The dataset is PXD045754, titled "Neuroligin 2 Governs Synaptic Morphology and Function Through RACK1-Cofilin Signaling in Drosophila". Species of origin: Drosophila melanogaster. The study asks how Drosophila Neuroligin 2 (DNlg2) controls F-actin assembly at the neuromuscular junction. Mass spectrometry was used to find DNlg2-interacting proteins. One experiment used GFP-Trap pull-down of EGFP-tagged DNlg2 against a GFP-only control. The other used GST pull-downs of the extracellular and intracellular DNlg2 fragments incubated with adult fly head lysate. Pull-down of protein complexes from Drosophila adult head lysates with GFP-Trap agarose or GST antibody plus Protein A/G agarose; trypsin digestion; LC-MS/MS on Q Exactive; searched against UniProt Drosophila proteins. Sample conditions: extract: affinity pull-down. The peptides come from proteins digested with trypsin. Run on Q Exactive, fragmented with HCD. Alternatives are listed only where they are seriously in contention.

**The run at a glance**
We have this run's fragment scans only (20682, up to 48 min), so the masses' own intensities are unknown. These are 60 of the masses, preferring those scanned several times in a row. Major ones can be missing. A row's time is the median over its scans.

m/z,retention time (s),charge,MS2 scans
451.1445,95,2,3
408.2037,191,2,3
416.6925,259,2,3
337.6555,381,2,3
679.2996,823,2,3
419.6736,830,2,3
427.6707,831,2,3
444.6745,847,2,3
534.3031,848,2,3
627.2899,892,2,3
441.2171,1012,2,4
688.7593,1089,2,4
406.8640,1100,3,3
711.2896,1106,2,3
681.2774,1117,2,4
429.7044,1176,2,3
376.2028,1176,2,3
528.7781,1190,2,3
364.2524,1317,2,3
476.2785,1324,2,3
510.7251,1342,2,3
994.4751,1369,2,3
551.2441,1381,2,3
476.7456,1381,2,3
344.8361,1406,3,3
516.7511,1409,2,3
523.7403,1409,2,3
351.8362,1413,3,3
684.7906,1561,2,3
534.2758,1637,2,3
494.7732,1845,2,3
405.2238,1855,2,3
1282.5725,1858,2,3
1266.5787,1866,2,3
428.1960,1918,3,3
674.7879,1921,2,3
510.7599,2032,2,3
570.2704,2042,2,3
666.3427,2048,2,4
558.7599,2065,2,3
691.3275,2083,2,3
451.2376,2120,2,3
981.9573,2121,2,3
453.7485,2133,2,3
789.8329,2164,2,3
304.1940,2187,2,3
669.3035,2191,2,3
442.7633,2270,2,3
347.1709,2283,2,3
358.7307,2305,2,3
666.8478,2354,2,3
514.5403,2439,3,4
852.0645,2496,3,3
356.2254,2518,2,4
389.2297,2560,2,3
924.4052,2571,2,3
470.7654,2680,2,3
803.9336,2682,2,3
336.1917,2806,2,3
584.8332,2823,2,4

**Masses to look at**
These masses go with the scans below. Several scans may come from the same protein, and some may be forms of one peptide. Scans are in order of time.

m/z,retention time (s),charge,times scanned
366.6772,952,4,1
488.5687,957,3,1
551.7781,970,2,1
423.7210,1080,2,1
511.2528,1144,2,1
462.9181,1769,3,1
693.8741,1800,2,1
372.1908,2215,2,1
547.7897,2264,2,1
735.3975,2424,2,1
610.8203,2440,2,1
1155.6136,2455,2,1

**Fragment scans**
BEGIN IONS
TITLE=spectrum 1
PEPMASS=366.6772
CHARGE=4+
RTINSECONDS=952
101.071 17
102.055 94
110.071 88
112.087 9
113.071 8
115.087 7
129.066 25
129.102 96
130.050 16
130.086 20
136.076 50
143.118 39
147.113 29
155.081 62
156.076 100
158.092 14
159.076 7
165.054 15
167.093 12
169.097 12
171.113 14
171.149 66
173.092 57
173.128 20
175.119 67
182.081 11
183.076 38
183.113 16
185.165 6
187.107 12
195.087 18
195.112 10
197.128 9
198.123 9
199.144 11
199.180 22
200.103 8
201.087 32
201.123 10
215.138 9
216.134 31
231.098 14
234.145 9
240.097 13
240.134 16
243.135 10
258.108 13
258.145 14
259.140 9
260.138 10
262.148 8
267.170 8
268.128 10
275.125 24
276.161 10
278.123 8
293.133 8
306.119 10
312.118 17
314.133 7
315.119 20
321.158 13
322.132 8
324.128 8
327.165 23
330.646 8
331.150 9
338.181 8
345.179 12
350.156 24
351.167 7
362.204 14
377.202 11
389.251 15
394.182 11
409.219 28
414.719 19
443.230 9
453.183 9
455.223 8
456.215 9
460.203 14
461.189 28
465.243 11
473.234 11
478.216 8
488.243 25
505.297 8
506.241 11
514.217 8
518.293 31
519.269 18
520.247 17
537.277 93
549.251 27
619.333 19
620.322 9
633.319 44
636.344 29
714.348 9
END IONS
Ion assignments: y1 at 156.076, imm(E) at 102.055, imm(H) at 110.071, b3++ at 173.092, b2 at 216.134, y4-NH3 at 461.189, y5 at 549.251, y2-H2O at 275.125, y3 at 350.156, b3-H2O at 327.165, imm(Q) at 101.071, y4-NH3++ at 231.098, y4-H2O at 460.203, b3 at 345.179, internal AQGH at 394.182, b4 at 473.234, b2-H2O at 198.123, y4 at 478.216, y2 at 293.133, y6-H2O++ at 330.646, b4-H2O at 455.223
Suggested sequence: SKEQLEAEAQGHH
Match confidence: 99%
From: ATP synthase subunit d, mitochondrial (ATPsynD, Q24251)

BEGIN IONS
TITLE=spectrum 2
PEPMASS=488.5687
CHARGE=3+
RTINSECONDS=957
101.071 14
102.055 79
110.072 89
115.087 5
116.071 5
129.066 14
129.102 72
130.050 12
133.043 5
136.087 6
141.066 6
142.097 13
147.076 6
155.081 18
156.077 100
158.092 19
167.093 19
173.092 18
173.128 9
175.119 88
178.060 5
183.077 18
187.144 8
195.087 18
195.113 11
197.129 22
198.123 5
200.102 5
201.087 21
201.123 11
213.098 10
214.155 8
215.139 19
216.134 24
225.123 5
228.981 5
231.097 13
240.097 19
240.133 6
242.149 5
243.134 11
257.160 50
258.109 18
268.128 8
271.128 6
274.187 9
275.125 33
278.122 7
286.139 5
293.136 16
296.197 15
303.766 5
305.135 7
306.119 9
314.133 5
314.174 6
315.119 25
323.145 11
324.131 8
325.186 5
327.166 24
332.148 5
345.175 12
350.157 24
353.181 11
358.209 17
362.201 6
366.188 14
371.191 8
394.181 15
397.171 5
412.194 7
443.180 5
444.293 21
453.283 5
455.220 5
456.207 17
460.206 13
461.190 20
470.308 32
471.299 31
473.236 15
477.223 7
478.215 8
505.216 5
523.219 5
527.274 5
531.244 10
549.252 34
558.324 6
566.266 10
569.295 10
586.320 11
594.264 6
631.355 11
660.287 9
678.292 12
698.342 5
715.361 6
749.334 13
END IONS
The same neutral mass as scan 1, in a different charge state and at about the same time. The peaks in common include scan 1's b3, b3++, b4, y1, y2, y3, y4 and y5.
Ion assignments: y1 at 156.077, imm(H) at 110.072, imm(E) at 102.055, y5 at 549.252, y2-H2O at 275.125, b2 at 216.134, b3-H2O at 327.166, y3 at 350.157, y4-NH3 at 461.190, b3++ at 173.092, b4-NH3 at 456.207, y2 at 293.136, b4 at 473.236, internal AQGH at 394.181, imm(Q) at 101.071, y4-NH3++ at 231.097, y4-H2O at 460.206, y7 at 749.334, b3 at 345.175, y6 at 678.292, internal QGH at 323.145, internal EQL-H2O at 353.181, b5 at 586.320, b5-NH3 at 569.295, y6-H2O at 660.287, internal EQL at 371.191, y4 at 478.215, b6 at 715.361, a5 at 558.324, b4-H2O at 455.220, y3-H2O at 332.148, b2-H2O at 198.123, b6-NH3 at 698.342
Suggested sequence: SKEQLEAEAQGHH
Match confidence: 99%
From: ATP synthase subunit d, mitochondrial (ATPsynD, Q24251)

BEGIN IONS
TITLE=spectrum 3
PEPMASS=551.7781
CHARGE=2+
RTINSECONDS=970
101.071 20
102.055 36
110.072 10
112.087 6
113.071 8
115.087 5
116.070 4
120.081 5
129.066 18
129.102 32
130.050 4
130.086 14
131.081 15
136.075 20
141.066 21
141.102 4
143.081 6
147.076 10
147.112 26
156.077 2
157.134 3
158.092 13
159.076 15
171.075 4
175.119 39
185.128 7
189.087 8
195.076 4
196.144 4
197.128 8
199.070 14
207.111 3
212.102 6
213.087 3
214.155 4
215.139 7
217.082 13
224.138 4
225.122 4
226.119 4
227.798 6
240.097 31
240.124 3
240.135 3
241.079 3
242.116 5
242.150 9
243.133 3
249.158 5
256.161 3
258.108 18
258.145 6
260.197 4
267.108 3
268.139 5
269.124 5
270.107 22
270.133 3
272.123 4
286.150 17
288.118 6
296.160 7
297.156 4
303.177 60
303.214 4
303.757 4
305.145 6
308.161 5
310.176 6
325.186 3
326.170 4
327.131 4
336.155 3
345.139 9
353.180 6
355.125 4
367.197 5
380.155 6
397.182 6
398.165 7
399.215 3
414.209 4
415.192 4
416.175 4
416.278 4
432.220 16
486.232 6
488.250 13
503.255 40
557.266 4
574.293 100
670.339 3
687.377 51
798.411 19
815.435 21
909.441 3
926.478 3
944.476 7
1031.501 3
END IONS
Ion assignments: y5 at 574.293, y2 at 303.177, y6 at 687.377, y4 at 503.255, y1 at 175.119, imm(E) at 102.055, internal EQ-H2O at 240.097, b3-H2O at 270.107, y7 at 815.435, b2-H2O at 141.066, imm(Q) at 101.071, y7-NH3 at 798.411, internal EQ at 258.108, y2-NH3 at 286.150, y3 at 432.220, b2 at 159.076, a2 at 131.081, internal SE-H2O at 199.070, y1-NH3 at 158.092, internal SE at 217.082, internal QL at 242.150, internal SEQ at 345.139, internal SE-CO at 189.087, y8 at 944.476, internal LA at 185.128, b4-H2O at 398.165, imm(R-NH3) at 112.087, b3 at 288.118, y4-NH3 at 486.232, internal AA at 143.081, internal AA-CO at 115.087, internal SEQ-H2O at 327.131, b4 at 416.175, y3-H2O at 414.209, internal QL-CO at 214.155, y5-NH3 at 557.266, y3-NH3 at 415.192, internal AAE at 272.123, y9 at 1031.501, y7-H2O++ at 399.215, internal LA-CO at 157.134
Suggested sequence: ASEQLAAEQR
Match confidence: 99%
From: Copper transport protein (Ctr1B, Q9VHS6)

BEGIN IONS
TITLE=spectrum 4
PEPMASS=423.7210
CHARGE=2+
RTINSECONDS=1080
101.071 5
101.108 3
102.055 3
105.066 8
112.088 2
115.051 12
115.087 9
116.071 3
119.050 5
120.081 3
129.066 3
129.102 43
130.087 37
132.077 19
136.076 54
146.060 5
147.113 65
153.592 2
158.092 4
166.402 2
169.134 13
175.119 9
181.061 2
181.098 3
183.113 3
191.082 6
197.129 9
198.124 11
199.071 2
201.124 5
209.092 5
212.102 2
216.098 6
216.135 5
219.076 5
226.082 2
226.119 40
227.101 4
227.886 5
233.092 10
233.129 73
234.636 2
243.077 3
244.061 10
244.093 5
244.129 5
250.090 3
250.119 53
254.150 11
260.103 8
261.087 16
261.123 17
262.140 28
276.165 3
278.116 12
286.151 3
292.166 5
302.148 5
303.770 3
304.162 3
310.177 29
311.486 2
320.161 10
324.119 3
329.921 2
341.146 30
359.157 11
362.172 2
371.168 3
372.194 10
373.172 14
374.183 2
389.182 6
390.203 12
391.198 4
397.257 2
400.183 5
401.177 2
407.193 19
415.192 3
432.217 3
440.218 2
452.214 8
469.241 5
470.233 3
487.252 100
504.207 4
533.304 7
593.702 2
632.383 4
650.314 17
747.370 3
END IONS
Ion assignments: y4 at 487.252, y1 at 147.113, imm(Y) at 136.076, y1-H2O at 129.102, y1-NH3 at 130.087, internal PQD at 341.146, y2 at 262.140, y5 at 650.314, y3-NH3 at 373.172, a2 at 169.134, y3 at 390.203, y3-H2O at 372.194, b2 at 197.129, internal YPQ at 389.182, y4-H2O at 469.241, y4++ at 244.129, imm(Q) at 101.071, internal YPQD at 504.207, y6 at 747.370, y4-NH3 at 470.233, imm(K) at 101.108, y6++ at 374.183
Suggested sequence: VPYPQDK
Match confidence: 99%
From: ATP synthase subunit d, mitochondrial (ATPsynD, Q24251)

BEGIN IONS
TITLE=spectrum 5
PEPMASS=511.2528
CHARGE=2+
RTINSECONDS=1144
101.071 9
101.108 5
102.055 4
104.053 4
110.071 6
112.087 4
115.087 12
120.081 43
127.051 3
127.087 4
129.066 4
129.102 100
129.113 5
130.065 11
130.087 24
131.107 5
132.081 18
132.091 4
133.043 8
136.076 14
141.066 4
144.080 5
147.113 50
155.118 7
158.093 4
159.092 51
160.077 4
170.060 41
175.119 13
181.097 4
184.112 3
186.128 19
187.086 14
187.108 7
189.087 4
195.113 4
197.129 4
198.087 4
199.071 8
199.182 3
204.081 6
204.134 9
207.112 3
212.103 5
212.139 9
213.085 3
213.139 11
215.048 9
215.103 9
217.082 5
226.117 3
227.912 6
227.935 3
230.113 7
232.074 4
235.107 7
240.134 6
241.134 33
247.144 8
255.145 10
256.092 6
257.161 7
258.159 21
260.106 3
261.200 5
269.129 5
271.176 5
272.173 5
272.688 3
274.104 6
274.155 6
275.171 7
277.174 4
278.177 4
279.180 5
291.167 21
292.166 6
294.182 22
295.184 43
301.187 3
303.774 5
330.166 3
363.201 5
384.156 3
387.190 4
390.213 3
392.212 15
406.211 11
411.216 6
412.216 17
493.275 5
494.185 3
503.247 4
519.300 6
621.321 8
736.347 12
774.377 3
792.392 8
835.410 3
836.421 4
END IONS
Ion assignments: y1-H2O at 129.102, imm(W) at 159.092, y1 at 147.113, y1-NH3 at 130.087, y3 at 291.167, a2 at 258.159, y4 at 392.212, y7 at 736.347, y2 at 204.134, imm(Q) at 101.071, y6 at 621.321, y2-NH3 at 187.108, imm(K) at 101.108, y5-NH3 at 503.247, y8 at 835.410
Suggested sequence: WVDTQTSGK
Match confidence: 99%
From: Serpin 38F, isoform A (Spn38F, Q9VII7)

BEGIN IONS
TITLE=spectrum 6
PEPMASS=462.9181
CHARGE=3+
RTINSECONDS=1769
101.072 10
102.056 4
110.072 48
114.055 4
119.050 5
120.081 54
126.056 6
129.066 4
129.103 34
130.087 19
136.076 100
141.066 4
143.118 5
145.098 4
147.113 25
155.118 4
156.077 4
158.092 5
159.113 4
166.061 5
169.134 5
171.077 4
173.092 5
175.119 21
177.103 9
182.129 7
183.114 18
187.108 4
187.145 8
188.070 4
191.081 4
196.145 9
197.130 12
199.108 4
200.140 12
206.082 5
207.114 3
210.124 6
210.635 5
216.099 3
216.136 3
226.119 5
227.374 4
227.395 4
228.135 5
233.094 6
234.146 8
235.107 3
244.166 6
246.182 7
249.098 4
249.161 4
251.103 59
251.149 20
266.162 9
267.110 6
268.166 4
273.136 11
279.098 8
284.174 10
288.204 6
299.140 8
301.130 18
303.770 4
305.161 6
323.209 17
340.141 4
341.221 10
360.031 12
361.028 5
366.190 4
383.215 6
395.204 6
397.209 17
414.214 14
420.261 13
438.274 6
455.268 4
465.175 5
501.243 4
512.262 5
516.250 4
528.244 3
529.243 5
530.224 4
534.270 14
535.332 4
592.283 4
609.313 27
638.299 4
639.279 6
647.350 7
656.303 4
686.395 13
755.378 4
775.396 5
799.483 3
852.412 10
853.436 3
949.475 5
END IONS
Ion assignments: imm(H) at 110.072, y1-H2O at 129.103, y1 at 147.113, y1-NH3 at 130.087, b3-H2O at 323.209, b4-H2O at 420.261, a2 at 200.140, y2 at 284.174, b3 at 341.221, y7 at 852.412, a1 at 101.072, y2-H2O at 266.162, y5-NH3 at 639.279, b4 at 438.274, b2-H2O at 210.124, y3-H2O at 395.204, b2 at 228.135, y8 at 949.475, imm(E) at 102.056, b5 at 535.332, y6 at 755.378, y5 at 656.303, y5-H2O at 638.299, y3++ at 207.114, y4 at 528.244
Suggested sequence: QVLPPPVQDEHK
Match confidence: 99%
From: FI17113p1 (TwdlBeta-RA, H0RN85)

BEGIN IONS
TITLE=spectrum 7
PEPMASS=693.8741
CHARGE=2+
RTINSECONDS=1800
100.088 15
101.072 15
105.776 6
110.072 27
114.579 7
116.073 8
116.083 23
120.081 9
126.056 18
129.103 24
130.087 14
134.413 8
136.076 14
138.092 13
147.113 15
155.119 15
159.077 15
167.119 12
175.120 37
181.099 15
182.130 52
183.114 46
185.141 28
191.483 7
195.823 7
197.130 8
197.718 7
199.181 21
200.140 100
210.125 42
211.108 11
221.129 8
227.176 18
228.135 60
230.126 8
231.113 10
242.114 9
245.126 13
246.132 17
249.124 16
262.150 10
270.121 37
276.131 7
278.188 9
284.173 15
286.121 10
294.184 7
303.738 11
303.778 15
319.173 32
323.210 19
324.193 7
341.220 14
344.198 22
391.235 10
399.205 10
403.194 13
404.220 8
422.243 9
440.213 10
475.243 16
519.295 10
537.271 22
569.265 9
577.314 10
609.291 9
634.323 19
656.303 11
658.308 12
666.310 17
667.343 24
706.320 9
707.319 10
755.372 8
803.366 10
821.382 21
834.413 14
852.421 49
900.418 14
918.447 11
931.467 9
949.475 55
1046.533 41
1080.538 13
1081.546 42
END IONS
Same neutral mass as scan 6, at another charge. Shared peaks include scan 6's b2, b3, y1, y2, y5, y6, y7 and y8.
Ion assignments: a2 at 200.140, b2 at 228.135, y8 at 949.475, y7 at 852.421, b2-H2O at 210.125, y9 at 1046.533, imm(H) at 110.072, y1-H2O at 129.103, internal PPVQD at 537.271, internal PPPVQD at 634.323, b3-H2O at 323.210, internal PPVQDE at 666.310, y8++ at 475.243, y1 at 147.113, y2 at 284.173, a1 at 101.072, y1-NH3 at 130.087, b3 at 341.220, y7-H2O at 834.413, b2-NH3 at 211.108, y5 at 656.303, internal PPPV at 391.235, internal PVQD at 440.213, internal PPPVQ at 519.295, y8-H2O at 931.467, internal PVQDEH at 706.320, internal PPVQ at 422.243, y6 at 755.372, b3-NH3 at 324.193, internal PPV at 294.184
Suggested sequence: QVLPPPVQDEHK
Match confidence: 99%
From: FI17113p1 (TwdlBeta-RA, H0RN85)

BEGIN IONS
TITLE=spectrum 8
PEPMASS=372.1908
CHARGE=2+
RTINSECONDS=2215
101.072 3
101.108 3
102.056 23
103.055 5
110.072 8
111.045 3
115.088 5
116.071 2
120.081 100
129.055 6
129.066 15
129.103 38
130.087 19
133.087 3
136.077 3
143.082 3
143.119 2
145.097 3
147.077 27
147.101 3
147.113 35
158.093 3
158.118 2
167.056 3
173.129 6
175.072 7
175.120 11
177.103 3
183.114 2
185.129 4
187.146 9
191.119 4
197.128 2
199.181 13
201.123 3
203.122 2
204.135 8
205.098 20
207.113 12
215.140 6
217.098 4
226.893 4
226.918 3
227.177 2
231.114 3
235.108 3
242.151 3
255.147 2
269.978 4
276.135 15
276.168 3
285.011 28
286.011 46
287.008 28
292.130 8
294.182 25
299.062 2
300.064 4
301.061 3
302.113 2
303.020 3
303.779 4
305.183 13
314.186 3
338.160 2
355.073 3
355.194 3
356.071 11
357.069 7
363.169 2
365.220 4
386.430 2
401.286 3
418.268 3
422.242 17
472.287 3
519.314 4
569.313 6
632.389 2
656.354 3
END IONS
Ion assignments: imm(F) at 120.081, y1-H2O at 129.103, y1 at 147.113, a2 at 147.077, y2 at 294.182, y1-NH3 at 130.087, y4 at 422.242, internal FGA at 276.135, internal SFG at 292.130, b2 at 175.072, y5 at 569.313, y3 at 365.220, imm(K) at 101.108, internal SFGA at 363.169
Suggested sequence: SSFGAFK
Match confidence: 99%
From: ATP synthase subunit d, mitochondrial (ATPsynD, Q24251)

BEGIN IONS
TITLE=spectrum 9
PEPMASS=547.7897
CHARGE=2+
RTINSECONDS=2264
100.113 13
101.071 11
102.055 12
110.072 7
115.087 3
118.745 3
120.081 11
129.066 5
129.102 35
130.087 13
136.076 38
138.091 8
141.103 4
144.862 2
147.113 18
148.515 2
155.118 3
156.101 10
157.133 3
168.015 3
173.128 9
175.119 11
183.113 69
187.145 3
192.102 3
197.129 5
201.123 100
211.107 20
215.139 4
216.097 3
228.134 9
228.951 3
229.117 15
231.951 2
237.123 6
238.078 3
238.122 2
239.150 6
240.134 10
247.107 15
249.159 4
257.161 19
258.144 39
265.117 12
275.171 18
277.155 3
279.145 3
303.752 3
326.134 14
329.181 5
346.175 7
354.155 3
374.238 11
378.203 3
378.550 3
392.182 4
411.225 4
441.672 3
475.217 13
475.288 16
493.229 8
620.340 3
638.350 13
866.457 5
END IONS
Ion assignments: a2 at 201.123, y2-NH3 at 258.144, imm(Y) at 136.076, y1-H2O at 129.102, b2-H2O at 211.107, y2-H2O at 257.161, y1 at 147.113, y2 at 275.171, y4 at 475.288, b2 at 229.117, internal YT-H2O at 247.107, b3-H2O at 326.134, y5 at 638.350, y1-NH3 at 130.087, internal YT at 265.117, a1 at 102.055, y3 at 374.238, imm(Q) at 101.071, internal VQ at 228.134, internal DLYT at 493.229, internal YT-CO at 237.123, internal TVQ at 329.181, y7 at 866.457, internal LY-CO at 249.159, internal DLY at 392.182, y5-H2O at 620.340, internal LY at 277.155, internal LYT at 378.203
Suggested sequence: EVDLYTVQK
Match confidence: 99%
From: type I protein arginine methyltransferase (CG6554, C0MJ37)

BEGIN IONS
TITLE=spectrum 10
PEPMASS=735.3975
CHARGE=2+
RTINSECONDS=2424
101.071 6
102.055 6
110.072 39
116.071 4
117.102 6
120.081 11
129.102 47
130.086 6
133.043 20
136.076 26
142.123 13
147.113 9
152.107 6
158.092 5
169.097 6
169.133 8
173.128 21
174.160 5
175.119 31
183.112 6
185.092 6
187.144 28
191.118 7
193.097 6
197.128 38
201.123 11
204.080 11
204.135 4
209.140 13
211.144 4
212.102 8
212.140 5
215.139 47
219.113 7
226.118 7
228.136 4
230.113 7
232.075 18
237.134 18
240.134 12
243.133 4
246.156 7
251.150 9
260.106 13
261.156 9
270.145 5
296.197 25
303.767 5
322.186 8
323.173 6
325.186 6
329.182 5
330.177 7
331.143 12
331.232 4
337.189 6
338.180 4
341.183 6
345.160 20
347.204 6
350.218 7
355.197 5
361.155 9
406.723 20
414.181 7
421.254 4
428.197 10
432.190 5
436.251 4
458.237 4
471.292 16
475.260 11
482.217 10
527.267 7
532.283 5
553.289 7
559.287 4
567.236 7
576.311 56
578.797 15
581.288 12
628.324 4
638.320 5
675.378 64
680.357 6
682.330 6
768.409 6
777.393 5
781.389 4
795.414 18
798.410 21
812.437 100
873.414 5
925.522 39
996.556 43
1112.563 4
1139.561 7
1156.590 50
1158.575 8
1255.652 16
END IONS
Ion assignments: y7 at 812.437, y6 at 675.378, y5 at 576.311, y10 at 1156.590, b2 at 215.139, y9 at 996.556, y8 at 925.522, imm(H) at 110.072, b2-H2O at 197.128, y1 at 175.119, a2 at 187.144, b3-H2O at 296.197, internal TV-CO at 173.128, imm(C(cam)) at 133.043, y7++ at 406.723, internal C(cam)AL at 345.160, internal C(cam)A at 232.075, b7 at 795.414, internal HV at 237.134, y11 at 1255.652, y10++ at 578.797, internal HV-CO at 209.140, internal VC(cam) at 260.106, internal VC(cam)A at 331.143, y4 at 475.260, internal C(cam)A-CO at 204.080, internal TV at 201.123, internal C(cam)ALH at 482.217, internal LH at 251.150, internal TVC(cam) at 361.155, internal ALH at 322.186, internal TQ-H2O at 212.102, y3-NH3 at 330.177, internal LHV at 350.218, b5-H2O at 527.267, y10-NH3 at 1139.561, internal TQ at 230.113, y2 at 246.156, imm(Q) at 101.071, y3 at 347.204, internal TV-H2O at 183.112, internal TVC(cam)A at 432.190, internal VTQ at 329.182, y1-NH3 at 158.092, y5-NH3 at 559.287, y4-NH3 at 458.237, internal HVT at 338.180, internal ALHV at 421.254
Suggested sequence: LTVC(cam)ALHVTQTAR
Match confidence: 99%
From: Large ribosomal subunit protein eL18 (RpL18, Q9VS34)

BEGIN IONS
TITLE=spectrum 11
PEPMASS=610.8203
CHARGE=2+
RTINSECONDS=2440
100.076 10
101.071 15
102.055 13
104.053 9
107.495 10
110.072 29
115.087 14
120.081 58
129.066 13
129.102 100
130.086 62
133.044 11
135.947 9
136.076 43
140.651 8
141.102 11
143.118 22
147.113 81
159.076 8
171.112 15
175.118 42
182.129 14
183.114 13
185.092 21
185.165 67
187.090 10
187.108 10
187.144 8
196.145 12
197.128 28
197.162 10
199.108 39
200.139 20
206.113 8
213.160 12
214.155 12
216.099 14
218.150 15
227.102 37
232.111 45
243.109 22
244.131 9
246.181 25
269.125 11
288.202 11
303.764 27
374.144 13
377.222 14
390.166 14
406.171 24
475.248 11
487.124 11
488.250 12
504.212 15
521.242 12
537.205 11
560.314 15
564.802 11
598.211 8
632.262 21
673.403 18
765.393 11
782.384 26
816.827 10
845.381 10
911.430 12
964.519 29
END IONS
Ion assignments: y1-H2O at 129.102, y1 at 147.113, a2 at 185.165, y1-NH3 at 130.086, imm(Y) at 136.076, y6 at 782.384, y2 at 246.181, internal YNQ at 406.171, internal PEYN at 504.212, imm(Q) at 101.071, y3 at 377.222, internal PEY at 390.166, imm(E) at 102.055, y4-NH3 at 488.250, y7 at 911.430, b2 at 213.160, imm(M) at 104.053
Suggested sequence: LVPEYNQMVK
Match confidence: 90%
From: Serpin 38F, isoform A (Spn38F, Q9VII7)

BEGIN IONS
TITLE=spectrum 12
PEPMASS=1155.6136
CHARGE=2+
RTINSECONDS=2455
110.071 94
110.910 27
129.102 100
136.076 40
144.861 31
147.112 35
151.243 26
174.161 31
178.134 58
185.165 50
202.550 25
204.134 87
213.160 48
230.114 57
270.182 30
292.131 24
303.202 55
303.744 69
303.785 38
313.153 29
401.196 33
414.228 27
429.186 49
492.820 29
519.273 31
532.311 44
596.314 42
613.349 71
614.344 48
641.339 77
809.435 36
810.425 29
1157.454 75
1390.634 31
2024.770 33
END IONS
Ion assignments: y1-H2O at 129.102, imm(H) at 110.071, y2 at 204.134, b6 at 641.339, a6 at 613.349, y3 at 303.202, a2 at 185.165, internal GYAH at 429.186, b2 at 213.160, y5 at 532.311, imm(Y) at 136.076, b8 at 809.435, y1 at 147.112, b3 at 270.182, internal PTN at 313.153, y4-NH3 at 414.228, internal GYA at 292.131
Suggested sequence: LVGYAHPAPTNVGTTEGITQVGK
Match confidence: 90%
From: Elongation factor Ts, mitochondrial (mEFTs, Q9VJC7)

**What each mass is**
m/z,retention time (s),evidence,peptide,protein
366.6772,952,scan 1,SKEQLEAEAQGHH,ATPsynD
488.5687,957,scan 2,SKEQLEAEAQGHH,ATPsynD
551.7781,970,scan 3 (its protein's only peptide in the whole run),ASEQLAAEQR,Ctr1B (rests on one peptide)
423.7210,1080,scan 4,VPYPQDK,ATPsynD
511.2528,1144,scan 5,WVDTQTSGK,Spn38F
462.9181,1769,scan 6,QVLPPPVQDEHK,TwdlBeta-RA
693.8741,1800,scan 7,QVLPPPVQDEHK,TwdlBeta-RA
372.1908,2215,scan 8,SSFGAFK,ATPsynD
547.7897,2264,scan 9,EVDLYTVQK,type I protein arginine methyltransferase (C0MJ37)
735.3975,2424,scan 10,LTVC(cam)ALHVTQTAR,RpL18
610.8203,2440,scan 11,LVPEYNQMVK,Spn38F
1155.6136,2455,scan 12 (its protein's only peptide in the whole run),LVGYAHPAPTNVGTTEGITQVGK,mEFTs (rests on one peptide)

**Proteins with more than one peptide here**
- Scans 1, 2, 4 and 8: 3 peptides of ATP synthase subunit d, mitochondrial (ATPsynD, Q24251). These scans cover residues 26-32, 79-85 and 166-178 of its 178 residues.
- Scans 5 and 11: 2 peptides of Serpin 38F, isoform A (Spn38F, Q9VII7). These scans cover residues 107-116 and 141-149 of its 372 residues.